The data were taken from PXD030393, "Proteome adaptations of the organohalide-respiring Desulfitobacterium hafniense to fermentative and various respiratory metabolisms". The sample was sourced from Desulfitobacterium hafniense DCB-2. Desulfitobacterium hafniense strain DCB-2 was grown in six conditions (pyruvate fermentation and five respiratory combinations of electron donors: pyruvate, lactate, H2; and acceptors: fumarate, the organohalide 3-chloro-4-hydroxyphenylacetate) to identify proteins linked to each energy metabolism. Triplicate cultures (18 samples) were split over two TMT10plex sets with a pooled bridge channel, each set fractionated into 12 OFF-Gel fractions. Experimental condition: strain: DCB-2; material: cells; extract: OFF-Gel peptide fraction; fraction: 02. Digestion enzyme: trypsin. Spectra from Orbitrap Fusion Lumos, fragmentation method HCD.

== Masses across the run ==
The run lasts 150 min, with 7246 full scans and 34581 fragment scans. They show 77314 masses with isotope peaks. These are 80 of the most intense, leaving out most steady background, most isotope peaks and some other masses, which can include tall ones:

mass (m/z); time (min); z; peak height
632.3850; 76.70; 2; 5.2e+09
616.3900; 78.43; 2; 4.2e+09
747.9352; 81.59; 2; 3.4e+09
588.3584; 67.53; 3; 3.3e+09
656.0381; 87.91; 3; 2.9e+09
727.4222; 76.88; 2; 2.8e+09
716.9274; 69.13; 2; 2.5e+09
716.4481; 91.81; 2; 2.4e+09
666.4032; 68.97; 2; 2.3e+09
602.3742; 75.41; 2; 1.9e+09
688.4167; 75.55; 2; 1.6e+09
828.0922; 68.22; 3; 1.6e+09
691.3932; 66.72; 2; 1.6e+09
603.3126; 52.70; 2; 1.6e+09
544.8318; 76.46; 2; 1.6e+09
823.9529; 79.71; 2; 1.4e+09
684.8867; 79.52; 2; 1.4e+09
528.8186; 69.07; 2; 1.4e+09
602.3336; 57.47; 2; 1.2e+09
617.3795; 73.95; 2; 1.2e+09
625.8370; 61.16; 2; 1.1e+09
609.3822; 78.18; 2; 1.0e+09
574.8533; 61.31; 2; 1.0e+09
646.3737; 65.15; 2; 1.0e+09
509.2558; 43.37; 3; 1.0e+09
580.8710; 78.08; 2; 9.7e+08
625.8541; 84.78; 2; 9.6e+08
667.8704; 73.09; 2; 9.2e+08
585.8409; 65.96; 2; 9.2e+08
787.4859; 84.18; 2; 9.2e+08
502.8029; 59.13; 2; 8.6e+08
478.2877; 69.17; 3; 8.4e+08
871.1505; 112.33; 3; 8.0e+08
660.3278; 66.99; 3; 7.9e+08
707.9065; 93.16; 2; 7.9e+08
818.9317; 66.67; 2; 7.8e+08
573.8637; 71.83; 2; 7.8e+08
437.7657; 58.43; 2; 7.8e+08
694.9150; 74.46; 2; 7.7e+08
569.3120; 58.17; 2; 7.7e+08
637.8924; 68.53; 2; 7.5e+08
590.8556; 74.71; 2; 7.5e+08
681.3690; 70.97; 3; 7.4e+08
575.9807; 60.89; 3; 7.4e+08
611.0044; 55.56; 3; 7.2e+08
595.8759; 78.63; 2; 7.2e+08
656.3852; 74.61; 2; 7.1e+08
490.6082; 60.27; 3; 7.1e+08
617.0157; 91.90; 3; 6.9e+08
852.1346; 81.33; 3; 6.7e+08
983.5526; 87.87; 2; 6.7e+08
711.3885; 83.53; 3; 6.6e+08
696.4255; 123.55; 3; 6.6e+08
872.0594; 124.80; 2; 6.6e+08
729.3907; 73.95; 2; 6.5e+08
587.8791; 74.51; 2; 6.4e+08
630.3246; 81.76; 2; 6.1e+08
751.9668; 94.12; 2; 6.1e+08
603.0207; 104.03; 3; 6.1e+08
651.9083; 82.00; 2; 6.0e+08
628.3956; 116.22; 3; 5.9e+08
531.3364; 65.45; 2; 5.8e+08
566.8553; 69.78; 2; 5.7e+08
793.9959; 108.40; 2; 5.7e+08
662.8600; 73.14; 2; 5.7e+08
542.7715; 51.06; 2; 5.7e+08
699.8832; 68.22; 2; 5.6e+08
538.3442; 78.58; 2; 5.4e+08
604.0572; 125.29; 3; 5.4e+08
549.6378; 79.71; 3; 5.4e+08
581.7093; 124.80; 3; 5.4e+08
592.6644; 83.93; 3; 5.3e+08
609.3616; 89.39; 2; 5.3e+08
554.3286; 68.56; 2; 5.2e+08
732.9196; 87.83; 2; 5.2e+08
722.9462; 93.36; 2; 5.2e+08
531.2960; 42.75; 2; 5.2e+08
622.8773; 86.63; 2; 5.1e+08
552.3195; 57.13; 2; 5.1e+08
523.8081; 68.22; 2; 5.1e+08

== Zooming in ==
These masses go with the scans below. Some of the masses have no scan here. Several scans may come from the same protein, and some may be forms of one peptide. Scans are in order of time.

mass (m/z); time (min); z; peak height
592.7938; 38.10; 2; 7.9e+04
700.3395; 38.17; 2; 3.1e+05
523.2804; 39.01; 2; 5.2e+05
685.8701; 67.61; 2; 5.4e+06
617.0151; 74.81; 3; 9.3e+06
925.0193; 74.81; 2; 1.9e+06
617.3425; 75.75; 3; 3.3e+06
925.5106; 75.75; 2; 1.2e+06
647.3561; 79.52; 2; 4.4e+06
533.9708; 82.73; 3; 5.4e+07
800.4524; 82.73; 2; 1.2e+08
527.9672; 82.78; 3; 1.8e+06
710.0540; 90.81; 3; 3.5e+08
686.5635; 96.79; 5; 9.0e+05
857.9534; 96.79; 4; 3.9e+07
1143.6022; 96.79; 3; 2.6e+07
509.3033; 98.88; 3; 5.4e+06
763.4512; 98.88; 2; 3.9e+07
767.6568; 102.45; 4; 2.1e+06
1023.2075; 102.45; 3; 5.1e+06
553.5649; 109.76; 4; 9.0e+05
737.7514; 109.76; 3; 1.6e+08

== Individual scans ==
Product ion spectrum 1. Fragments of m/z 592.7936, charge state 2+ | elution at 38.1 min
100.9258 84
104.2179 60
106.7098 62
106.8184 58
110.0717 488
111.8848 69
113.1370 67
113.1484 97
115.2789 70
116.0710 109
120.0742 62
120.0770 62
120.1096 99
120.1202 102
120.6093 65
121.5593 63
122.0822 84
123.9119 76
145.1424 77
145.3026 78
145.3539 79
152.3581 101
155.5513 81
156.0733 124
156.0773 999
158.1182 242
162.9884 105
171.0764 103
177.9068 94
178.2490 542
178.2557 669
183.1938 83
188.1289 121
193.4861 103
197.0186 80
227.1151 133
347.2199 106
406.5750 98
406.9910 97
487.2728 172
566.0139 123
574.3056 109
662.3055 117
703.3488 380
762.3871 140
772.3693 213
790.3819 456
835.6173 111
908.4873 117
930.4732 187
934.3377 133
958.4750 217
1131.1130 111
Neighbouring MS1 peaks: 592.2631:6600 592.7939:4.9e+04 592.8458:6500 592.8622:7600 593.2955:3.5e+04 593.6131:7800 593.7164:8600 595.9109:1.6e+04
Proposed sequence: [TMT6plex]-EQSESPAAH (0.99)
Fragment ions: 156.0773: y1 +H, 227.1151: y2 +A, 487.2728: b2 +[TMT6plex]-EQ, 574.3056: b3 +S, 703.3488: b4 +E, 790.3819: b5 +S, 958.4750: b7 +PA, 772.3693: b5-18, 762.3871: a5, 930.4732: a7, 110.0717: imm H

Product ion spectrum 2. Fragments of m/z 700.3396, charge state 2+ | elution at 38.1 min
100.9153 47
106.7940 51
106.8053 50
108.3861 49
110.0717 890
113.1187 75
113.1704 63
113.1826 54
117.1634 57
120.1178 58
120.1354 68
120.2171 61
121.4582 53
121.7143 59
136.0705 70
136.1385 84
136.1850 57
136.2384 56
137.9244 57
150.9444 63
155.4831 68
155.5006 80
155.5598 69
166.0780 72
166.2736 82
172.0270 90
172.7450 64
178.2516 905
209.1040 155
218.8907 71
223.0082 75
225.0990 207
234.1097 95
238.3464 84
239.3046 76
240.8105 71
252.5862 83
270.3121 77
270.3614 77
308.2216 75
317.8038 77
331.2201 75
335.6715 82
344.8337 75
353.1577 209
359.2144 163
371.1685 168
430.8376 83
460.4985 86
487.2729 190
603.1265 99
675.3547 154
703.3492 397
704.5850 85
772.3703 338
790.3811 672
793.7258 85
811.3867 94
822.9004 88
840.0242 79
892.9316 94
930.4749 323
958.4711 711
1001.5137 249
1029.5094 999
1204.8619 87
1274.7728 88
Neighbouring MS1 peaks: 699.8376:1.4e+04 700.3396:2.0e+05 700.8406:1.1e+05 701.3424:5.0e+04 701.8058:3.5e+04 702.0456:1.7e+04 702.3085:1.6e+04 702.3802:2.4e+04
Compared with scan 1, the neutral mass is about 215.09 Da heavier. Shared peaks include scan 1's b2, b4, b5 and b7. Moved by the same mass: that scan's y1 to 371.1685 (y3 here).
Proposed sequence: [TMT6plex]-EQSESPAAHSQ (0.99)
Fragment ions: 234.1097: y2 +SQ, 371.1685: y3 +H, 359.2144: b1 +[TMT6plex]-E, 487.2729: b2 +Q, 703.3492: b4 +SE, 790.3811: b5 +S, 958.4711: b7 +PA, 1029.5094: b8 +A, 353.1577: y3-18, 772.3703: b5-18, 331.2201: a1, 675.3547: a4, 930.4749: a7, 1001.5137: a8, 209.1040: AH internal, 225.0990: HS internal, 110.0717: imm H

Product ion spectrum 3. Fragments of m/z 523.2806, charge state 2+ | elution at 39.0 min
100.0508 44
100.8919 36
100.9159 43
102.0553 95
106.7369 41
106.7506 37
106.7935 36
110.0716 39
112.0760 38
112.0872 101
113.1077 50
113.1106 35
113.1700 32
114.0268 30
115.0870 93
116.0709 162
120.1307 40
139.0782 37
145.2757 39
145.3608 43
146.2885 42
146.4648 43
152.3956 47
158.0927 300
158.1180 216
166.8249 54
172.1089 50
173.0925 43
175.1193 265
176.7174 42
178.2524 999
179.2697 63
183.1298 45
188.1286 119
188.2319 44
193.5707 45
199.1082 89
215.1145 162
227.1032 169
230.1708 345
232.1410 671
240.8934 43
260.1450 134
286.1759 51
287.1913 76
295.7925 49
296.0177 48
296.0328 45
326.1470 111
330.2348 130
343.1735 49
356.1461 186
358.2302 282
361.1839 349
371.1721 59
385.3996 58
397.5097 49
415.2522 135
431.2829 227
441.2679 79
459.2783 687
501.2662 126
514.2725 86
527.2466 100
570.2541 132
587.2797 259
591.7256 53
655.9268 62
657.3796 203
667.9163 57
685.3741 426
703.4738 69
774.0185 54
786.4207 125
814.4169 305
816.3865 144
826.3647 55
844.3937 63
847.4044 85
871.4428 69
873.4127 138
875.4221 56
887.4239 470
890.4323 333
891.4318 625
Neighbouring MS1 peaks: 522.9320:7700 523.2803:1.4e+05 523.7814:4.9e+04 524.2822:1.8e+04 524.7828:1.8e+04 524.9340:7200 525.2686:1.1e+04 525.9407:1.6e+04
Proposed sequence: [TMT6plex]-GATPEEGR (0.99)
Fragment ions: 175.1193: y1 +R, 232.1410: y2 +G, 361.1839: y3 +E, 587.2797: y5 +PE, 287.1913: b1 +[TMT6plex]-G, 358.2302: b2 +A, 459.2783: b3 +T, 685.3741: b5 +PE, 814.4169: b6 +E, 871.4428: b7 +G, 158.0927: y1-17, 215.1145: y2-17, 343.1735: y3-18, 570.2541: y5-17, 441.2679: b3-18, 330.2348: a2, 431.2829: a3, 657.3796: a5, 786.4207: a6, 514.2725: parent-18^2, 356.1461: PEE internal, 102.0553: imm E, 112.0872: imm R-17, 230.1708: cleaved tag

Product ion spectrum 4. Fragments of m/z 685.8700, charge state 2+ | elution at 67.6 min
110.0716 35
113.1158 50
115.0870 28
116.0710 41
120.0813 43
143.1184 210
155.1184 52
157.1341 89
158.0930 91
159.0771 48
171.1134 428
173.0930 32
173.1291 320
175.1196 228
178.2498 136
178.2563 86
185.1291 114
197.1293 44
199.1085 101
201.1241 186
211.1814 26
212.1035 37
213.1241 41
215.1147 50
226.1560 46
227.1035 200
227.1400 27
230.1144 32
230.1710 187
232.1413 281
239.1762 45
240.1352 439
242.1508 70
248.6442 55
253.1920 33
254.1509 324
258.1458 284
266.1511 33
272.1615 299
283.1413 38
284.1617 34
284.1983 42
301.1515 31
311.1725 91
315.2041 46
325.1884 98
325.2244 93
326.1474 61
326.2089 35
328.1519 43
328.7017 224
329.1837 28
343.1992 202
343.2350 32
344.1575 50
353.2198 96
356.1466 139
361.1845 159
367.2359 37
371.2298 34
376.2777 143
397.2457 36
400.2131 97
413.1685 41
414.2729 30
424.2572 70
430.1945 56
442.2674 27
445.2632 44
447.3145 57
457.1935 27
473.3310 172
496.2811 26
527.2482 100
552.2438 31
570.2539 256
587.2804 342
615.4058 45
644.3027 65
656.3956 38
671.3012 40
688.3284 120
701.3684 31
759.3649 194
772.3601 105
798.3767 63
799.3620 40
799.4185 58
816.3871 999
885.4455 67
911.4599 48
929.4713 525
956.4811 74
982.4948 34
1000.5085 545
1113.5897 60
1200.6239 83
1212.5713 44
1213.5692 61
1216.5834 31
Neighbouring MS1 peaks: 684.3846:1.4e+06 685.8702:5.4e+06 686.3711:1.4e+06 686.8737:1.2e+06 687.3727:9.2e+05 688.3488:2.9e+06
Compared with scan 3, this peptide measures about 325.18 Da heavier. Shared peaks include that scan's y1, y2, y3 and y5.
Proposed sequence: VASIALGATPEEGR (0.99)
Fragment ions: 175.1196: y1 +R, 232.1413: y2 +G, 361.1845: y3 +E, 587.2804: y5 +PE, 688.3284: y6 +T, 759.3649: y7 +A, 816.3871: y8 +G, 929.4713: y9 +L, 1000.5085: y10 +A, 1113.5897: y11 +I, 1200.6239: y12 +S, 171.1134: b2 +VA, 258.1458: b3 +S, 371.2298: b4 +I, 442.2674: b5 +A, 158.0930: y1-17, 215.1147: y2-17, 344.1575: y3-17, 570.2539: y5-17, 671.3012: y6-17, 798.3767: y8-18, 799.3620: y8-17, 911.4599: y9-18, 982.4948: y10-18, 240.1352: b3-18, 353.2198: b4-18, 424.2572: b5-18, 143.1184: a2, 343.2350: a4, 414.2729: a5, 157.1341: IA-28 internal, 159.0771: AS internal, 173.0930: AT internal, 173.1291: SI-28 internal, 185.1291: IA internal, 199.1085: TP internal, 201.1241: SI internal, 212.1035: GAT-18 internal, 227.1035: PE internal, 230.1144: GAT internal, 242.1508: ALG internal, 254.1509: ASI-18 internal, 272.1615: ASI internal, 328.1519: TPE internal, 343.1992: ASIA internal, 356.1466: PEE internal, 413.1685: PEEG internal, 457.1935: TPEE internal

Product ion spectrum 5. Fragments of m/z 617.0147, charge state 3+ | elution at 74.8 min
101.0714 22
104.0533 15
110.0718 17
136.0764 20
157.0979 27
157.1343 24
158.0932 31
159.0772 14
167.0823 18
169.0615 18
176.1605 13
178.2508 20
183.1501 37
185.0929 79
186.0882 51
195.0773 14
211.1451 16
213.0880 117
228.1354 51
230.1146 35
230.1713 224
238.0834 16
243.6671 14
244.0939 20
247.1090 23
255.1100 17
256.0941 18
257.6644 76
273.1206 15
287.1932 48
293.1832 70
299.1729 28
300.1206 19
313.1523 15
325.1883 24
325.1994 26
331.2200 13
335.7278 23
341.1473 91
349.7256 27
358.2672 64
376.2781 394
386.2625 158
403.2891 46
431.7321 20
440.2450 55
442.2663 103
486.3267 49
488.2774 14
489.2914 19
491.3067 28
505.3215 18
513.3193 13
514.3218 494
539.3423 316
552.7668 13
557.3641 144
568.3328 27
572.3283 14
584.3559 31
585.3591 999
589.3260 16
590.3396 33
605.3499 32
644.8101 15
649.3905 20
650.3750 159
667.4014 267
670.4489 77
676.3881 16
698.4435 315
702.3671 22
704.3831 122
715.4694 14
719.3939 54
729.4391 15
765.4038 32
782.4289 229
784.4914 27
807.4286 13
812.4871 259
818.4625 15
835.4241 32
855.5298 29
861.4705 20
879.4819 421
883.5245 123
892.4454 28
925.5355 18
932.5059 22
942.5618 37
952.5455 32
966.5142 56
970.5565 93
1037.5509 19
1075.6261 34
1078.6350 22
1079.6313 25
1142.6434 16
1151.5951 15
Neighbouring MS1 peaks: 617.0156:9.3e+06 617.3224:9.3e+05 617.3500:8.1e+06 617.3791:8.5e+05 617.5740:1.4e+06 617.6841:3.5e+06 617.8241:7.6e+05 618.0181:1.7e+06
Proposed sequence: [TMT6plex]-GVQAINASPDQYK[TMT6plex] (0.99)
Fragment ions: 376.2781: y1 +K[TMT6plex], 539.3423: y2 +Y, 667.4014: y3 +Q, 782.4289: y4 +D, 879.4819: y5 +P, 440.2450: y5^2, 966.5142: y6 +S, 1037.5509: y7 +A, 1151.5951: y8 +N, 287.1932: b1 +[TMT6plex]-G, 386.2625: b2 +V, 514.3218: b3 +Q, 585.3591: b4 +A, 698.4435: b5 +I, 812.4871: b6 +N, 883.5245: b7 +A, 970.5565: b8 +S, 649.3905: y3-18, 650.3750: y3-17, 765.4038: y4-17, 861.4705: y5-18, 431.7321: y5-17^2, 568.3328: b4-17, 952.5455: b8-18, 358.2672: a2, 486.3267: a3, 557.3641: a4, 670.4489: a5, 784.4914: a6, 855.5298: a7, 942.5618: a8, 157.0979: SP-28 internal, 158.0932: NA-28 internal, 159.0772: AS internal, 167.0823: SP-18 internal, 185.0929: SP internal, 186.0882: NA internal, 213.0880: PD internal, 228.1354: VQ internal, 244.0939: DQ internal, 255.1100: NAS-18 internal, 273.1206: NAS internal, 299.1729: VQA internal, 300.1206: SPD internal, 341.1473: PDQ internal, 101.0714: imm Q, 136.0764: imm Y, 230.1713: cleaved tag

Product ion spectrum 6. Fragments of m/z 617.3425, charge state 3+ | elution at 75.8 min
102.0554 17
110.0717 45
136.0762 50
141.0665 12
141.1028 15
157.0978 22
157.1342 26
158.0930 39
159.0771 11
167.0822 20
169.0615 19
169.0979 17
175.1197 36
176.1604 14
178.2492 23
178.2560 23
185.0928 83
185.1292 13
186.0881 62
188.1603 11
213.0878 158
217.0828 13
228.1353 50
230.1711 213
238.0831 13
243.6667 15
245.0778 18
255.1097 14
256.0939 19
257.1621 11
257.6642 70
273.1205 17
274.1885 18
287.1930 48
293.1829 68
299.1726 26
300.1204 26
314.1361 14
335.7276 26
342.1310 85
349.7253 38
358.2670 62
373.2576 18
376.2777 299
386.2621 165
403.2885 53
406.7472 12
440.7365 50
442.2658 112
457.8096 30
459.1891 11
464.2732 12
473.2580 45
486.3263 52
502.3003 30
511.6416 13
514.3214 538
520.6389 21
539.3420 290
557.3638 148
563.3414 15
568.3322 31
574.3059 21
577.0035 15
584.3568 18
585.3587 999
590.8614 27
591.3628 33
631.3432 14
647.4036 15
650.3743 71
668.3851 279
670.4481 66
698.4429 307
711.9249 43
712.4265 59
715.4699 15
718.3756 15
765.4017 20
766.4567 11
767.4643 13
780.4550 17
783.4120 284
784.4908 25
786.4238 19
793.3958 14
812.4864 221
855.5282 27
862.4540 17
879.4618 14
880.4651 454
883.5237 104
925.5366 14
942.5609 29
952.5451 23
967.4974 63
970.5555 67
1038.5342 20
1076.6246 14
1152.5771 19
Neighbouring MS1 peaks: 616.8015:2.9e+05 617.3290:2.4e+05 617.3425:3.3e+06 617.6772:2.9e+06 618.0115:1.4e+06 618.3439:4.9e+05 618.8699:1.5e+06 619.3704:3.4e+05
Against scan 5, this peptide measures about 0.98 Da heavier. Recurring here: scan 5's b3, b4, b5, b6, b7, b8, y1 and y2. Shifted by that mass, divided by the ion's charge: scan 5's y3 to 668.3851, y4 to 783.4120, y5 to 880.4651, y5^2 to 440.7365, y6 to 967.4974.
Proposed sequence: [TMT6plex]-GVQAINASPDQ[Deamidated]YK[TMT6plex] (0.99)
Fragment ions: 376.2777: y1 +K[TMT6plex], 539.3420: y2 +Y, 668.3851: y3 +Q[Deamidated], 783.4120: y4 +D, 880.4651: y5 +P, 440.7365: y5^2, 967.4974: y6 +S, 1038.5342: y7 +A, 1152.5771: y8 +N, 287.1930: b1 +[TMT6plex]-G, 386.2621: b2 +V, 514.3214: b3 +Q, 585.3587: b4 +A, 698.4429: b5 +I, 812.4864: b6 +N, 883.5237: b7 +A, 970.5555: b8 +S, 650.3743: y3-18, 765.4017: y4-18, 862.4540: y5-18, 568.3322: b4-17, 952.5451: b8-18, 358.2670: a2, 486.3263: a3, 557.3638: a4, 670.4481: a5, 784.4908: a6, 855.5282: a7, 942.5609: a8, 141.0665: AS-18 internal, 157.0978: SP-28 internal, 157.1342: AI-28 internal, 158.0930: NA-28 internal, 159.0771: AS internal, 167.0822: SP-18 internal, 185.0928: SP internal, 185.1292: AI internal, 186.0881: NA internal, 213.0878: PD internal, 217.0828: DQ[Deamidated]-28 internal, 228.1353: VQ internal, 245.0778: DQ[Deamidated] internal, 255.1097: NAS-18 internal, 273.1205: NAS internal, 299.1726: VQA internal, 300.1204: SPD internal, 342.1310: PDQ[Deamidated] internal, 136.0762: imm Y, 230.1711: cleaved tag

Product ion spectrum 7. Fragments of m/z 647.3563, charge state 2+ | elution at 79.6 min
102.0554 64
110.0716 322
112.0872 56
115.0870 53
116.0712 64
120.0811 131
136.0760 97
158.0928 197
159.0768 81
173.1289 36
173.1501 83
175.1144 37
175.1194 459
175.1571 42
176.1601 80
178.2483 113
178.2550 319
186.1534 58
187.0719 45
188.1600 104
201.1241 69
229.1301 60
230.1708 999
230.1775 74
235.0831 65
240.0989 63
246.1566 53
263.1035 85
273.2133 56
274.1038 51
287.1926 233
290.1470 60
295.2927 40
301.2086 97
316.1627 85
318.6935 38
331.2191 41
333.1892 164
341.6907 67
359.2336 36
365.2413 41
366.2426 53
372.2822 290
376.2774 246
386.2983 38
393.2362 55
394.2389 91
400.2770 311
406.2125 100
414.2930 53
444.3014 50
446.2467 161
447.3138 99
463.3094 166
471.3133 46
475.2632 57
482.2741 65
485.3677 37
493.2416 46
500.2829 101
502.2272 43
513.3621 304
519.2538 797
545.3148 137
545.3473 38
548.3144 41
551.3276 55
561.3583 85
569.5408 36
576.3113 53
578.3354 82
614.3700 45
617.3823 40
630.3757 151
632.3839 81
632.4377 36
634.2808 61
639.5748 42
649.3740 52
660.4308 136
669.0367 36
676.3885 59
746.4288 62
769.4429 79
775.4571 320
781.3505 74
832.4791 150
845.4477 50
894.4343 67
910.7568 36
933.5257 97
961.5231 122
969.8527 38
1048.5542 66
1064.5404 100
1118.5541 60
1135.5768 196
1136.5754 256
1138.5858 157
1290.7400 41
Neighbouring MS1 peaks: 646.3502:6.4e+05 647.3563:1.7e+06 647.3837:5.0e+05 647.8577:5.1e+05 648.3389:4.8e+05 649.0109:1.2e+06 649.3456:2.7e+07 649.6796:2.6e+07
Proposed sequence: [TMT6plex]-GIIFDGESAR (0.99)
Fragment ions: 175.1194: y1 +R, 246.1566: y2 +A, 333.1892: y3 +S, 519.2538: y5 +GE, 634.2808: y6 +D, 781.3505: y7 +F, 894.4343: y8 +I, 287.1926: b1 +[TMT6plex]-G, 400.2770: b2 +I, 513.3621: b3 +I, 660.4308: b4 +F, 775.4571: b5 +D, 832.4791: b6 +G, 961.5231: b7 +E, 1048.5542: b8 +S, 158.0928: y1-17, 229.1301: y2-17, 316.1627: y3-17, 502.2272: y5-17, 372.2822: a2, 485.3677: a3, 632.4377: a4, 933.5257: a7, 274.1038: GES internal, 102.0554: imm E, 112.0872: imm R-17, 120.0811: imm F, 230.1708: cleaved tag

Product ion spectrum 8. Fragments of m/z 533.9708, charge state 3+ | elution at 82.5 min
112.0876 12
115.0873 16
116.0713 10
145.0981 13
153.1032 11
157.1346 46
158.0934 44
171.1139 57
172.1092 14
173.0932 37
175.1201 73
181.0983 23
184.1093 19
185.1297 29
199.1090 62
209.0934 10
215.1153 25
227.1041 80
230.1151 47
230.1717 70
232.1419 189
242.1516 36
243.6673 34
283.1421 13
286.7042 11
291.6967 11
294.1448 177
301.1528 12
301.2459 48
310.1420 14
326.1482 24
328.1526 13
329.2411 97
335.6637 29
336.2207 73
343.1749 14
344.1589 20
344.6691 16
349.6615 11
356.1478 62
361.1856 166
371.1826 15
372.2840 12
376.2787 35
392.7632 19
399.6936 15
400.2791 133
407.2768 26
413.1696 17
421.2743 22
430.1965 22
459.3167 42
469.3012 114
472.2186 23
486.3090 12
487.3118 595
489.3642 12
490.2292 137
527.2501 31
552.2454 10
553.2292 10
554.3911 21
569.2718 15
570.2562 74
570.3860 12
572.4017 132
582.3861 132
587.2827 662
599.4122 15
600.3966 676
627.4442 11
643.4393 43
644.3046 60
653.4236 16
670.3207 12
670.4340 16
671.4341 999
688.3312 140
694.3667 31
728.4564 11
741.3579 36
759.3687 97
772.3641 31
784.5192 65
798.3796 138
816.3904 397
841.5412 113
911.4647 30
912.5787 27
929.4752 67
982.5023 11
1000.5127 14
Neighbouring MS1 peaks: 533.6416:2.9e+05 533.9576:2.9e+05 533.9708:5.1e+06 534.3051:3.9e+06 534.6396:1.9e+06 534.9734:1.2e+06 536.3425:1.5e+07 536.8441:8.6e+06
Compared with scan 4, the neutral mass is about 229.17 Da heavier. Shared peaks include scan 4's y2, y3, y5, y6, y7, y8, y9 and y10. Shifted by that mass: that scan's b2 to 400.2791, b3 to 487.3118, b4 to 600.3966, b5 to 671.4341.
Proposed sequence: [TMT6plex]-VASIALGATPEEGR (0.99)
Fragment ions: 175.1201: y1 +R, 232.1419: y2 +G, 361.1856: y3 +E, 181.0983: y3^2, 490.2292: y4 +E, 587.2827: y5 +P, 294.1448: y5^2, 688.3312: y6 +T, 344.6691: y6^2, 759.3687: y7 +A, 816.3904: y8 +G, 929.4752: y9 +L, 1000.5127: y10 +A, 329.2411: b1 +[TMT6plex]-V, 400.2791: b2 +A, 487.3118: b3 +S, 600.3966: b4 +I, 671.4341: b5 +A, 784.5192: b6 +L, 841.5412: b7 +G, 912.5787: b8 +A, 158.0934: y1-17, 215.1153: y2-17, 343.1749: y3-18, 344.1589: y3-17, 472.2186: y4-18, 569.2718: y5-18, 570.2562: y5-17, 670.3207: y6-18, 335.6637: y6-18^2, 741.3579: y7-18, 371.1826: y7-18^2, 798.3796: y8-18, 399.6936: y8-18^2, 911.4647: y9-18, 982.5023: y10-18, 469.3012: b3-18, 582.3861: b4-18, 653.4236: b5-18, 301.2459: a1, 372.2840: a2, 459.3167: a3, 572.4017: a4, 643.4393: a5, 145.0981: AT-28 internal, 157.1346: IA-28 internal, 171.1139: LG internal, 173.0932: AT internal, 185.1297: IA internal, 199.1090: TP internal, 209.0934: PE-18 internal, 227.1041: PE internal, 230.1151: GAT internal, 242.1516: ALG internal, 310.1420: TPE-18 internal, 328.1526: TPE internal, 356.1478: PEE internal, 413.1696: PEEG internal, 112.0876: imm R-17, 230.1717: cleaved tag

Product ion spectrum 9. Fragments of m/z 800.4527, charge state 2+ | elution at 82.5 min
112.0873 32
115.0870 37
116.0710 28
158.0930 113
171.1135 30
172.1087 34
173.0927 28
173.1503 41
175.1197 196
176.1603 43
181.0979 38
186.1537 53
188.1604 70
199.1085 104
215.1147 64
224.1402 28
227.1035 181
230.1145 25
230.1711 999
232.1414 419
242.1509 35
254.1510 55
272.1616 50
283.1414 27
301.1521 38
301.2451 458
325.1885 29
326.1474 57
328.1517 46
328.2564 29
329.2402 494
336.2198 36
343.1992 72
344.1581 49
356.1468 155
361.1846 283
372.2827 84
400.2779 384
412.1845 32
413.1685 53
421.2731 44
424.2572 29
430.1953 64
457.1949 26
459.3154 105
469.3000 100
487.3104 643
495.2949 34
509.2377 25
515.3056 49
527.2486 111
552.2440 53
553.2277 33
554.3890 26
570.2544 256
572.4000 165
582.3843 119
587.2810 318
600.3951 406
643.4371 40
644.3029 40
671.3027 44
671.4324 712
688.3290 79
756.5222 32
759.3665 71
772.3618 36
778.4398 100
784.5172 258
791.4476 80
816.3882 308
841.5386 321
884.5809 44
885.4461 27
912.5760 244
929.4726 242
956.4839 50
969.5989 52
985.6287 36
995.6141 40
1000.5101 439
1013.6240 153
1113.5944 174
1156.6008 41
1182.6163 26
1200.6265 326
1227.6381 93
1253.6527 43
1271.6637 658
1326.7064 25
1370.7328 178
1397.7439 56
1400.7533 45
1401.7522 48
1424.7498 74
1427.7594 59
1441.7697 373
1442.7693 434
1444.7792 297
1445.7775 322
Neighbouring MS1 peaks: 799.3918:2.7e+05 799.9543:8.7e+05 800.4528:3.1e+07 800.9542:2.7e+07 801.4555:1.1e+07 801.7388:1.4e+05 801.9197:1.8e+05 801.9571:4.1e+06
Same neutral mass as scan 8, at another charge and at about the same time. Shared peaks include scan 8's y2, y3, y5, y6, y7, y8, y9 and y10.
Proposed sequence: [TMT6plex]-VASIALGATPEEGR (0.99)
Fragment ions: 175.1197: y1 +R, 232.1414: y2 +G, 361.1846: y3 +E, 587.2810: y5 +PE, 688.3290: y6 +T, 759.3665: y7 +A, 816.3882: y8 +G, 929.4726: y9 +L, 1000.5101: y10 +A, 1113.5944: y11 +I, 1200.6265: y12 +S, 1271.6637: y13 +A, 329.2402: b1 +[TMT6plex]-V, 400.2779: b2 +A, 487.3104: b3 +S, 600.3951: b4 +I, 671.4324: b5 +A, 784.5172: b6 +L, 841.5386: b7 +G, 912.5760: b8 +A, 1013.6240: b9 +T, 158.0930: y1-17, 215.1147: y2-17, 344.1581: y3-17, 570.2544: y5-17, 671.3027: y6-17, 1182.6163: y12-18, 1253.6527: y13-18, 469.3000: b3-18, 582.3843: b4-18, 995.6141: b9-18, 301.2451: a1, 372.2827: a2, 459.3154: a3, 572.4000: a4, 643.4371: a5, 756.5222: a6, 884.5809: a8, 985.6287: a9, 791.4476: parent-18^2, 171.1135: LG internal, 173.0927: AT internal, 181.0979: TP-18 internal, 199.1085: TP internal, 227.1035: PE internal, 230.1145: GAT internal, 242.1509: ALG internal, 254.1510: ASI-18 internal, 272.1616: ASI internal, 328.1517: TPE internal, 343.1992: ASIA internal, 356.1468: PEE internal, 413.1685: PEEG internal, 457.1949: TPEE internal, 112.0873: imm R-17, 230.1711: cleaved tag

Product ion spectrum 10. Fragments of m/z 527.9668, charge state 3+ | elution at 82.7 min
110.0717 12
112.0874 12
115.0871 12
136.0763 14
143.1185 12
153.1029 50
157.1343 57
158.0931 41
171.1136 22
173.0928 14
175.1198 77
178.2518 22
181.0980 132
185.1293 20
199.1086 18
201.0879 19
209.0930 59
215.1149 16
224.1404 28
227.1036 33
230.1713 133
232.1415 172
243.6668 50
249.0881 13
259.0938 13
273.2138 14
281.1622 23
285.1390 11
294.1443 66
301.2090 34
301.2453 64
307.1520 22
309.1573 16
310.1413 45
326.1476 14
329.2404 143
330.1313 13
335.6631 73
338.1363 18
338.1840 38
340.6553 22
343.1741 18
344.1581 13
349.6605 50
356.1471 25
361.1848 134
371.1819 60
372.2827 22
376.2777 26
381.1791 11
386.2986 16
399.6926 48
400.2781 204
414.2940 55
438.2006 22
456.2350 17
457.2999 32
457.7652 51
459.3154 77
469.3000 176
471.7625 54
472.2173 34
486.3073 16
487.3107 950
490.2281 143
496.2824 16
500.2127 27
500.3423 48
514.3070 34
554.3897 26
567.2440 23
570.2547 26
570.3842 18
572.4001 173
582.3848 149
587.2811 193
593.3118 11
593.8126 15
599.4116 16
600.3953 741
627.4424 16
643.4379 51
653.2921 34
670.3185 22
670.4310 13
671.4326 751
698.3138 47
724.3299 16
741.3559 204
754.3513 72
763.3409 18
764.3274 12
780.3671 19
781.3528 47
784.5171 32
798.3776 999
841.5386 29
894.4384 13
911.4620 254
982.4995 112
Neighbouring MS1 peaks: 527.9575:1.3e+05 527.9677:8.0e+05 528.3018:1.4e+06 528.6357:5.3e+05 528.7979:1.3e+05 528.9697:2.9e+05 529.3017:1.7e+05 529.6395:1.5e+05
Compared with scan 8, this peptide measures about 18.01 Da lighter. The peaks in common include that scan's b7, y1, y2, y3, y3^2, y4, y5 and y5^2. Moved by the same mass, divided by the ion's charge: that scan's y6 to 670.3185, y6^2 to 335.6631, y7 to 741.3559, y8 to 798.3776, y9 to 911.4620.
Proposed sequence: [TMT6plex]-VASIALGAT[Dehydrated]PEEGR (0.90)
Fragment ions: 175.1198: y1 +R, 232.1415: y2 +G, 361.1848: y3 +E, 181.0980: y3^2, 490.2281: y4 +E, 587.2811: y5 +P, 294.1443: y5^2, 670.3185: y6 +T[Dehydrated], 335.6631: y6^2, 741.3559: y7 +A, 371.1819: y7^2, 798.3776: y8 +G, 399.6926: y8^2, 911.4620: y9 +L, 456.2350: y9^2, 982.4995: y10 +A, 329.2404: b1 +[TMT6plex]-V, 400.2781: b2 +A, 487.3107: b3 +S, 600.3953: b4 +I, 671.4326: b5 +A, 784.5171: b6 +L, 841.5386: b7 +G, 158.0931: y1-17, 215.1149: y2-17, 343.1741: y3-18, 344.1581: y3-17, 472.2173: y4-18, 570.2547: y5-17, 285.1390: y5-18^2, 653.2921: y6-17, 724.3299: y7-17, 780.3671: y8-18, 781.3528: y8-17, 894.4384: y9-17, 469.3000: b3-18, 582.3848: b4-18, 301.2453: a1, 372.2827: a2, 459.3154: a3, 572.4001: a4, 643.4379: a5, 143.1185: LG-28 internal, 157.1343: IA-28 internal, 171.1136: LG internal, 185.1293: IA internal, 199.1086: PE-28 internal, 209.0930: PE-18 internal, 227.1036: PE internal, 259.0938: EE internal, 309.1573: GAT[Dehydrated]P internal, 310.1413: T[Dehydrated]PE internal, 338.1363: PEE-18 internal, 356.1471: PEE internal, 381.1791: AT[Dehydrated]PE internal, 112.0874: imm R-17, 230.1713: cleaved tag

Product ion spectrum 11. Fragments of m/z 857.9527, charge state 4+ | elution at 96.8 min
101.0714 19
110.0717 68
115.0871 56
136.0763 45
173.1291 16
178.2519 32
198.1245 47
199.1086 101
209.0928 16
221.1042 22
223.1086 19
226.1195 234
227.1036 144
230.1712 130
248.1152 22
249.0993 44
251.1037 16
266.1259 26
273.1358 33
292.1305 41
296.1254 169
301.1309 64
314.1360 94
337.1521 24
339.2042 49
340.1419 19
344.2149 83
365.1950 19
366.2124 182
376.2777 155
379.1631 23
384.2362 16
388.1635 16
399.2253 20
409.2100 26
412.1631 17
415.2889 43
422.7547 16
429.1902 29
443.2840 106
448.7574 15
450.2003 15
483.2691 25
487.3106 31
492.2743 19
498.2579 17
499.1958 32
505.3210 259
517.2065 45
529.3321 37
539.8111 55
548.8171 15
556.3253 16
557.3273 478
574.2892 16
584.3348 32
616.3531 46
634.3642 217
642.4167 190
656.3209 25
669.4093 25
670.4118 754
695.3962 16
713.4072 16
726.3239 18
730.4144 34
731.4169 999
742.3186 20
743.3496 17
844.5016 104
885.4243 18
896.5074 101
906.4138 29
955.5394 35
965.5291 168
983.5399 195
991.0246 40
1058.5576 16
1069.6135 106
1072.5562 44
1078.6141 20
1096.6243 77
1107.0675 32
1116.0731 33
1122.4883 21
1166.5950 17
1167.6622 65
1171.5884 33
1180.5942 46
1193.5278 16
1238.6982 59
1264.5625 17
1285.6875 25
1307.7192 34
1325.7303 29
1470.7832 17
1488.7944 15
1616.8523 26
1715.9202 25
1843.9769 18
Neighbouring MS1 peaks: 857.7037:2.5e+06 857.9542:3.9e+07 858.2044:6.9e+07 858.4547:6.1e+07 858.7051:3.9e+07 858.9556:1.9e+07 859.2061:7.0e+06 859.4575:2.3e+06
Proposed sequence: [TMT6plex]-NVNIPESIAASYQVQHYSEPQLPEEK[TMT6plex] (0.99)
Fragment ions: 376.2777: y1 +K[TMT6plex], 505.3210: y2 +E, 634.3642: y3 +E, 731.4169: y4 +P, 366.2124: y4^2, 844.5016: y5 +L, 422.7547: y5^2, 1069.6135: y7 +PQ, 1285.6875: y9 +SE, 344.2149: b1 +[TMT6plex]-N, 443.2840: b2 +V, 557.3273: b3 +N, 670.4118: b4 +I, 896.5074: b6 +PE, 983.5399: b7 +S, 1096.6243: b8 +I, 1167.6622: b9 +A, 1238.6982: b10 +A, 1325.7303: b11 +S, 1488.7944: b12 +Y, 1616.8523: b13 +Q, 1715.9202: b14 +V, 1843.9769: b15 +Q, 991.0246: b16^2 +H, 1072.5562: b17^2 +Y, 1116.0731: b18^2 +S, 1180.5942: b19^2 +E, 487.3106: y2-18, 616.3531: y3-18, 713.4072: y4-18, 955.5394: y6-17, 965.5291: b7-18, 1078.6141: b8-18, 1307.7192: b11-18, 1470.7832: b12-18, 1107.0675: b18-18^2, 1171.5884: b19-18^2, 415.2889: a2, 529.3321: a3, 642.4167: a4, 198.1245: PQ-28 internal, 199.1086: PE-28 internal, 209.0928: PE-18 internal, 223.1086: SY-28 internal, 226.1195: PQ internal, 227.1036: PE internal, 251.1037: SY internal, 266.1259: QH internal, 273.1358: HY-28 internal, 292.1305: YQ internal, 296.1254: PES-18 internal, 301.1309: HY internal, 314.1360: PES internal, 339.2042: PQL internal, 365.1950: VQH internal, 379.1631: SYQ internal, 388.1635: HYS internal, 429.1902: QHY internal, 450.2003: ASYQ internal, 498.2579: PESIA internal, 517.2065: HYSE internal, 101.0714: imm Q, 110.0717: imm H, 136.0763: imm Y, 230.1712: cleaved tag

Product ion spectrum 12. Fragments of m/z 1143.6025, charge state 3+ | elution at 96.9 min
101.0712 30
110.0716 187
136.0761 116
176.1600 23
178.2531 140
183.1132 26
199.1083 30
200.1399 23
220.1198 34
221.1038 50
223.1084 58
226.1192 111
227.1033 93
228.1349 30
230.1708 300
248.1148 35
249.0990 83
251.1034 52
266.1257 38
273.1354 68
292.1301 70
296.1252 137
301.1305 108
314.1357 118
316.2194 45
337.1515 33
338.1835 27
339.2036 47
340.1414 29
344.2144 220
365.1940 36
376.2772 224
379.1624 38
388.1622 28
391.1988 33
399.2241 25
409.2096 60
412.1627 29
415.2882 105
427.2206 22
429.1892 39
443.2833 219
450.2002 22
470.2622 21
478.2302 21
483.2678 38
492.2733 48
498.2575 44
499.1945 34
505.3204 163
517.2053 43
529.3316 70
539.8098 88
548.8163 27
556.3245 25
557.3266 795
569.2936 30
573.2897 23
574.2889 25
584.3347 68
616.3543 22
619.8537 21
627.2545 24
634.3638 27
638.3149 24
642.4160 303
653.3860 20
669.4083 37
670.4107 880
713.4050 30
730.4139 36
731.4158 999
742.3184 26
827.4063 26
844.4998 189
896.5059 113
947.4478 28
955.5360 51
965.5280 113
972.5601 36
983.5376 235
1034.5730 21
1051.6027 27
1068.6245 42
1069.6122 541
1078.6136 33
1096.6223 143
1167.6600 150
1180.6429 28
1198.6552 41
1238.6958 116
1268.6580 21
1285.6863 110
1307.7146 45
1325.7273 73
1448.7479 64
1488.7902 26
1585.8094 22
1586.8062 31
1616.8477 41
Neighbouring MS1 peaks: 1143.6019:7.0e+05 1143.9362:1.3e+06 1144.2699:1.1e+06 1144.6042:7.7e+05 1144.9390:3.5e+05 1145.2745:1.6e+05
Same neutral mass as scan 11, at another charge and at about the same time. Shared peaks include that scan's b13, y1, y2, y3, y4, y5, y7 and y9.
Proposed sequence: [TMT6plex]-NVNIPESIAASYQVQHYSEPQLPEEK[TMT6plex] (0.99)
Fragment ions: 376.2772: y1 +K[TMT6plex], 505.3204: y2 +E, 634.3638: y3 +E, 731.4158: y4 +P, 844.4998: y5 +L, 972.5601: y6 +Q, 1069.6122: y7 +P, 1198.6552: y8 +E, 1285.6863: y9 +S, 1448.7479: y10 +Y, 1585.8094: y11 +H, 344.2144: b1 +[TMT6plex]-N, 443.2833: b2 +V, 557.3266: b3 +N, 670.4107: b4 +I, 896.5059: b6 +PE, 983.5376: b7 +S, 1096.6223: b8 +I, 1167.6600: b9 +A, 1238.6958: b10 +A, 1325.7273: b11 +S, 1488.7902: b12 +Y, 1616.8477: b13 +Q, 616.3543: y3-18, 713.4050: y4-18, 955.5360: y6-17, 1051.6027: y7-18, 1180.6429: y8-18, 1268.6580: y9-17, 653.3860: b4-17, 965.5280: b7-18, 1078.6136: b8-18, 1307.7146: b11-18, 316.2194: a1, 415.2882: a2, 529.3316: a3, 642.4160: a4, 1068.6245: a8, 199.1083: PE-28 internal, 200.1399: NI-28 internal, 223.1084: SY-28 internal, 226.1192: PQ internal, 227.1033: PE internal, 228.1349: NI internal, 251.1034: SY internal, 266.1257: QH internal, 273.1354: HY-28 internal, 292.1301: YQ internal, 296.1252: PES-18 internal, 301.1305: HY internal, 314.1357: PES internal, 339.2036: PQL internal, 365.1940: VQH internal, 379.1624: SYQ internal, 388.1622: HYS internal, 391.1988: YQV internal, 427.2206: IPES internal, 429.1892: QHY internal, 450.2002: ASYQ internal, 478.2302: SYQV internal, 498.2575: PESIA internal, 517.2053: HYSE internal, 569.2936: PESIAA internal, 101.0712: imm Q, 110.0716: imm H, 136.0761: imm Y, 230.1708: cleaved tag, 1586.8062: y11 iso1

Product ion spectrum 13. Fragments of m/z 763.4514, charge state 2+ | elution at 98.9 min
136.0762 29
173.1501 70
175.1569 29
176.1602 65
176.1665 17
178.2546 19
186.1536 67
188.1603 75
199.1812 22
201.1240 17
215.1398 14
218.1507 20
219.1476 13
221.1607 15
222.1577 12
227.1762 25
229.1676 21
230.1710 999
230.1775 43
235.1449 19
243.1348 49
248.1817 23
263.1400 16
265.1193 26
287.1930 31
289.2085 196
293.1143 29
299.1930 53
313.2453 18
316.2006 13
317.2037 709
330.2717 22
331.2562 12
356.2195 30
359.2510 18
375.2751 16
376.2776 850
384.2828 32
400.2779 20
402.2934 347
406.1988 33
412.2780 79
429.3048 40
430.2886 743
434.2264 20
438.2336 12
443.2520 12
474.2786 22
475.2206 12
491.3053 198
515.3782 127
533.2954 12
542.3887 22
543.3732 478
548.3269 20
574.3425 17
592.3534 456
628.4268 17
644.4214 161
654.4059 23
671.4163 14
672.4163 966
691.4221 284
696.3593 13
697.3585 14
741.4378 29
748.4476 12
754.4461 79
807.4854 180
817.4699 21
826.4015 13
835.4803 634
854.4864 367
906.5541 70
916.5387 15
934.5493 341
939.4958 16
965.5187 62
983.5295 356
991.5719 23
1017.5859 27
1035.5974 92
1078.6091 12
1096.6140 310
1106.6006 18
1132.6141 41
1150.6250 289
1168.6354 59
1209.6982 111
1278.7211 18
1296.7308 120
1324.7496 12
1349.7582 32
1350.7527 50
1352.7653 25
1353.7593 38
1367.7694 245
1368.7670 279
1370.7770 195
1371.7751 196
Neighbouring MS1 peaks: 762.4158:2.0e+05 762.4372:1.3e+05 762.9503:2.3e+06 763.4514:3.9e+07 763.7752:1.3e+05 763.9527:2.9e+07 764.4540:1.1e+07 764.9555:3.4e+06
Proposed sequence: [TMT6plex]-SIIEYVTDK[TMT6plex] (0.99)
Fragment ions: 376.2776: y1 +K[TMT6plex], 491.3053: y2 +D, 592.3534: y3 +T, 691.4221: y4 +V, 854.4864: y5 +Y, 983.5295: y6 +E, 1096.6140: y7 +I, 1209.6982: y8 +I, 317.2037: b1 +[TMT6plex]-S, 430.2886: b2 +I, 543.3732: b3 +I, 672.4163: b4 +E, 835.4803: b5 +Y, 934.5493: b6 +V, 1035.5974: b7 +T, 1150.6250: b8 +D, 359.2510: y1-17, 474.2786: y2-17, 574.3425: y3-18, 965.5187: y6-18, 1078.6091: y7-18, 412.2780: b2-18, 654.4059: b4-18, 817.4699: b5-18, 916.5387: b6-18, 1017.5859: b7-18, 1132.6141: b8-18, 289.2085: a1, 402.2934: a2, 515.3782: a3, 644.4214: a4, 807.4854: a5, 906.5541: a6, 754.4461: parent-18^2, 199.1812: II-28 internal, 201.1240: VT internal, 215.1398: IE-28 internal, 227.1762: II internal, 235.1449: YV-28 internal, 243.1348: IE internal, 263.1400: YV internal, 265.1193: EY-28 internal, 293.1143: EY internal, 356.2195: IIE internal, 406.1988: IEY internal, 136.0762: imm Y, 230.1710: cleaved tag

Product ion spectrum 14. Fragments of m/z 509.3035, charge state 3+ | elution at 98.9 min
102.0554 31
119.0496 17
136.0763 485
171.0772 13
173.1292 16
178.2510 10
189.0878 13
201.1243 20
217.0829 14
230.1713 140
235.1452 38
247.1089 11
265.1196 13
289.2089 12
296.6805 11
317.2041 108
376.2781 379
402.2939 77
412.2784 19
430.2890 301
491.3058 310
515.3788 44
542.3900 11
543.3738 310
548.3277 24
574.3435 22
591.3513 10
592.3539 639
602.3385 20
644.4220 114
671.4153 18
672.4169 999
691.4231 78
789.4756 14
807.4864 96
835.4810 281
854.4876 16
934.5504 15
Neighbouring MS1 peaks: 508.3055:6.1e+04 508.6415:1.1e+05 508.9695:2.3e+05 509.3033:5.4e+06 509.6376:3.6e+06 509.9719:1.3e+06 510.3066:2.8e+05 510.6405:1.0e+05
Same neutral mass as scan 13, at another charge and at about the same time. Recurring here: scan 13's b4, b5, b6, y1, y2, y3, y4 and y5.
Proposed sequence: [TMT6plex]-SIIEYVTDK[TMT6plex] (0.99)
Fragment ions: 376.2781: y1 +K[TMT6plex], 491.3058: y2 +D, 592.3539: y3 +T, 296.6805: y3^2, 691.4231: y4 +V, 854.4876: y5 +Y, 317.2041: b1 +[TMT6plex]-S, 430.2890: b2 +I, 543.3738: b3 +I, 672.4169: b4 +E, 835.4810: b5 +Y, 934.5504: b6 +V, 574.3435: y3-18, 412.2784: b2-18, 289.2089: a1, 402.2939: a2, 515.3788: a3, 644.4220: a4, 807.4864: a5, 173.1292: VT-28 internal, 189.0878: TD-28 internal, 201.1243: VT internal, 217.0829: TD internal, 102.0554: imm E, 136.0763: imm Y, 230.1713: cleaved tag

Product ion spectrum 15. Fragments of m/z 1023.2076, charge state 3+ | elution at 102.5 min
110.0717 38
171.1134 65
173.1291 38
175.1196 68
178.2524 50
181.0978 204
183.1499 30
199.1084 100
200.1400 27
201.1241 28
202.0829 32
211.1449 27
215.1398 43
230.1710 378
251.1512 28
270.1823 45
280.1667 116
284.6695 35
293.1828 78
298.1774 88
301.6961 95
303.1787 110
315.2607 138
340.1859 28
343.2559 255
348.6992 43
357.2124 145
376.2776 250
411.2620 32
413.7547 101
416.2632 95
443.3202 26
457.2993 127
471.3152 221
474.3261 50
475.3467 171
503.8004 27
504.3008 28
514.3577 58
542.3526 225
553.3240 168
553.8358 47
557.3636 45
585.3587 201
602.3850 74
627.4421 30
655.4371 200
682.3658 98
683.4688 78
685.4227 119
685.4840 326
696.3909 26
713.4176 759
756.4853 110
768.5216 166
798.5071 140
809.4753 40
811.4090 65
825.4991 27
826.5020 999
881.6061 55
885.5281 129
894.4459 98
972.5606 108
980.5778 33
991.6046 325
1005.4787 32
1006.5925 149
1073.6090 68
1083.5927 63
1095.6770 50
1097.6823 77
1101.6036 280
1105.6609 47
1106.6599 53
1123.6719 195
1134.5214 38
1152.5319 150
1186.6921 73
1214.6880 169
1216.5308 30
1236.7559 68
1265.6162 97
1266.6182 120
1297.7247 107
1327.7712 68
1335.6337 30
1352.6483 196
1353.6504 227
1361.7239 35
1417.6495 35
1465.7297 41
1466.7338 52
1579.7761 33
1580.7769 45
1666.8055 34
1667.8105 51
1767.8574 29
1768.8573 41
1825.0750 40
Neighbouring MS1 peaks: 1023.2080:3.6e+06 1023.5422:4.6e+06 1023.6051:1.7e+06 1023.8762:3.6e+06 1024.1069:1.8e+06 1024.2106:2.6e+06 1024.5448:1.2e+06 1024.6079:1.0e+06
Proposed sequence: [TMT6plex]-LNQQLPTVITSNLSLEEM[Oxidation]EEHLGAR (0.99)
Fragment ions: 175.1196: y1 +R, 303.1787: y3 +GA, 416.2632: y4 +L, 553.3240: y5 +H, 682.3658: y6 +E, 811.4090: y7 +E, 1216.5308: y10 +EEM[Oxidation], 343.2559: b1 +[TMT6plex]-L, 457.2993: b2 +N, 585.3587: b3 +Q, 713.4176: b4 +Q, 826.5020: b5 +L, 1123.6719: b8 +PTV, 1236.7559: b9 +I, 894.4459: y8-64, 1152.5319: y10-64, 1265.6162: y11-64, 1352.6483: y12-64, 1465.7297: y13-64, 1579.7761: y14-64, 1666.8055: y15-64, 1767.8574: y16-64, 696.3909: b4-17, 809.4753: b5-17, 1006.5925: b7-18, 1105.6609: b8-18, 315.2607: a1, 557.3636: a3, 685.4227: a4, 798.5071: a5, 1095.6770: a8, 280.1667: PTV-18 internal, 298.1774: PTV internal, 411.2620: LPTV internal, 110.0717: imm H, 230.1710: cleaved tag, 1106.6599: b8-18 iso1, 1266.6182: y11-64 iso1, 1353.6504: y12-64 iso1, 1466.7338: y13-64 iso1, 1580.7769: y14-64 iso1, 1667.8105: y15-64 iso1, 1768.8573: y16-64 iso1
Likely interfering peptide: [TMT6plex]-IQALTESEIM[Oxidation]PIVK[TMT6plex], charge 2, m/z 1023.60; its peaks: 376.2776: y1, 471.3152: b2, 475.3467: y2, 542.3526: b3, 655.4371: b4, 685.4840: y4, 756.4853: b5, 885.5281: b6, 972.5606: b7, 1101.6036: b8, 1214.6880: b9, 1361.7239: b10

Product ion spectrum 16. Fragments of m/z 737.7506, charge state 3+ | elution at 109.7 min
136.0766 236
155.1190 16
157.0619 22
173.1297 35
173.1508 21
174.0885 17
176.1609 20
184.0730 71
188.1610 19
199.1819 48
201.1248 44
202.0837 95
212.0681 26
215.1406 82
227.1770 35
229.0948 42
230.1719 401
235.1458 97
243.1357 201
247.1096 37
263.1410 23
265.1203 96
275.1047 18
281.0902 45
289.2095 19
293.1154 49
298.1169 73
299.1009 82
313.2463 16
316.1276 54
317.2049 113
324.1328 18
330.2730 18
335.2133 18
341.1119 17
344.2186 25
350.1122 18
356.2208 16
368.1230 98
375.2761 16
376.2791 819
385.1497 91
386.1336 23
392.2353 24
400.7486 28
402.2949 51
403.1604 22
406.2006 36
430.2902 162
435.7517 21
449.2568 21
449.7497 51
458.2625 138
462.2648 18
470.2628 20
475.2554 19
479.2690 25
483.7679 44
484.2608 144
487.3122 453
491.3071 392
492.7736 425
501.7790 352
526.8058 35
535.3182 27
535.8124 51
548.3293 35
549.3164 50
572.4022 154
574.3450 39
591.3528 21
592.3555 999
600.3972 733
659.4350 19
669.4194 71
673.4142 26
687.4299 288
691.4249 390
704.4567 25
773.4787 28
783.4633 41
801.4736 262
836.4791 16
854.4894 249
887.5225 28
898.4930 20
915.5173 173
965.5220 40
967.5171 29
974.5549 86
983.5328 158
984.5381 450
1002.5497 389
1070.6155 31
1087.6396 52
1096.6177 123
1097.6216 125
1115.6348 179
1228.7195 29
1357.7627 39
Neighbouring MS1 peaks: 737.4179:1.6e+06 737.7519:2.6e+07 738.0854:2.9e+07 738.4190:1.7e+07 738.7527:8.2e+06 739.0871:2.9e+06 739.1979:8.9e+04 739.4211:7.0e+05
Relative to scan 14, this peptide measures about 685.34 Da heavier. The peaks in common include that scan's b1, b2, y1, y2, y3, y4 and y5. Moved by the same mass: that scan's b3 to 1228.7195 (b10 here), b4 to 1357.7627 (b11 here).
Proposed sequence: [TMT6plex]-SIGISNNSIIEYVTDK[TMT6plex] (0.99)
Fragment ions: 376.2791: y1 +K[TMT6plex], 491.3071: y2 +D, 592.3555: y3 +T, 691.4249: y4 +V, 854.4894: y5 +Y, 983.5328: y6 +E, 1096.6177: y7 +I, 317.2049: b1 +[TMT6plex]-S, 430.2902: b2 +I, 487.3122: b3 +G, 600.3972: b4 +I, 687.4299: b5 +S, 801.4736: b6 +N, 915.5173: b7 +N, 1002.5497: b8 +S, 1115.6348: b9 +I, 1228.7195: b10 +I, 1357.7627: b11 +E, 574.3450: y3-18, 673.4142: y4-18, 836.4791: y5-18, 965.5220: y6-18, 669.4194: b5-18, 783.4633: b6-18, 898.4930: b7-17, 984.5381: b8-18, 1097.6216: b9-18, 289.2095: a1, 402.2949: a2, 572.4022: a4, 659.4350: a5, 773.4787: a6, 887.5225: a7, 974.5549: a8, 1087.6396: a9, 173.1297: IS-28 internal, 174.0885: SN-28 internal, 184.0730: SN-18 internal, 199.1819: II-28 internal, 201.1248: IS internal, 202.0837: SN internal, 215.1406: IE-28 internal, 227.1770: II internal, 229.0948: NN internal, 235.1458: YV-28 internal, 243.1357: IE internal, 263.1410: YV internal, 265.1203: EY-28 internal, 275.1047: EY-18 internal, 293.1154: EY internal, 298.1169: SNN-18 internal, 316.1276: SNN internal, 356.2208: IIE internal, 403.1604: SNNS internal, 406.2006: IEY internal, 136.0766: imm Y, 230.1719: cleaved tag

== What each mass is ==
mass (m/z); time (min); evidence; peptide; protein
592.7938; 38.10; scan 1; [TMT6plex]-EQSESPAAH; IstB domain protein ATP-binding protein (B8FX90)
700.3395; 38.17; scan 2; [TMT6plex]-EQSESPAAHSQ; IstB domain protein ATP-binding protein (B8FX90)
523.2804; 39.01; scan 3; [TMT6plex]-GATPEEGR; NMT1/THI5 like domain protein (B8FW73)
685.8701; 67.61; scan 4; VASIALGATPEEGR; NMT1/THI5 like domain protein (B8FW73)
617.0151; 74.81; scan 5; [TMT6plex]-GVQAINASPDQYK[TMT6plex]; NMT1/THI5 like domain protein (B8FW73)
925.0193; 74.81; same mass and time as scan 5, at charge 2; [TMT6plex]-GVQAINASPDQYK[TMT6plex]; NMT1/THI5 like domain protein (B8FW73)
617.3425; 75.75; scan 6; [TMT6plex]-GVQAINASPDQ[Deamidated]YK[TMT6plex]; NMT1/THI5 like domain protein (B8FW73)
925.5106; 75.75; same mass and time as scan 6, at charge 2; [TMT6plex]-GVQAINASPDQ[Deamidated]YK[TMT6plex]; NMT1/THI5 like domain protein (B8FW73)
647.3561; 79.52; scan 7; [TMT6plex]-GIIFDGESAR; IstB domain protein ATP-binding protein (B8FX90)
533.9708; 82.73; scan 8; [TMT6plex]-VASIALGATPEEGR; NMT1/THI5 like domain protein (B8FW73)
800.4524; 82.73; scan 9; [TMT6plex]-VASIALGATPEEGR; NMT1/THI5 like domain protein (B8FW73)
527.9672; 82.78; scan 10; [TMT6plex]-VASIALGAT[Dehydrated]PEEGR; NMT1/THI5 like domain protein (B8FW73)
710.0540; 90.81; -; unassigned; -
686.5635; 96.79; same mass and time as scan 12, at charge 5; [TMT6plex]-NVNIPESIAASYQVQHYSEPQLPEEK[TMT6plex]; NMT1/THI5 like domain protein (B8FW73)
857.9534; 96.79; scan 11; [TMT6plex]-NVNIPESIAASYQVQHYSEPQLPEEK[TMT6plex]; NMT1/THI5 like domain protein (B8FW73)
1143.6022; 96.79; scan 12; [TMT6plex]-NVNIPESIAASYQVQHYSEPQLPEEK[TMT6plex]; NMT1/THI5 like domain protein (B8FW73)
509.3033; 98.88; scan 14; [TMT6plex]-SIIEYVTDK[TMT6plex]; NMT1/THI5 like domain protein (B8FW73)
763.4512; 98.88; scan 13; [TMT6plex]-SIIEYVTDK[TMT6plex]; NMT1/THI5 like domain protein (B8FW73)
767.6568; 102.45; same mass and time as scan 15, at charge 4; [TMT6plex]-LNQQLPTVITSNLSLEEM[Oxidation]EEHLGAR; IstB domain protein ATP-binding protein (B8FX90)
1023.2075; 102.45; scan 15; [TMT6plex]-LNQQLPTVITSNLSLEEM[Oxidation]EEHLGAR; IstB domain protein ATP-binding protein (B8FX90)
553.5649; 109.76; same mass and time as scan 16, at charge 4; [TMT6plex]-SIGISNNSIIEYVTDK[TMT6plex]; NMT1/THI5 like domain protein (B8FW73)
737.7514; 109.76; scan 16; [TMT6plex]-SIGISNNSIIEYVTDK[TMT6plex]; NMT1/THI5 like domain protein (B8FW73)

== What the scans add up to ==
- Scans 1, 2, 7 and 15: 4 peptides of IstB domain protein ATP-binding protein (Dhaf_2785, B8FX90). These scans cover residues 21-31, 45-54 and 217-241 of its 275 residues.
- Scans 3, 4, 5, 6, 8, 9, 10, 11, 12, 13, 14 and 16: 6 peptides of NMT1/THI5 like domain protein (Dhaf_2659, B8FW73). These scans cover residues 111-124, 145-160, 251-263 and 269-294 of its 324 residues.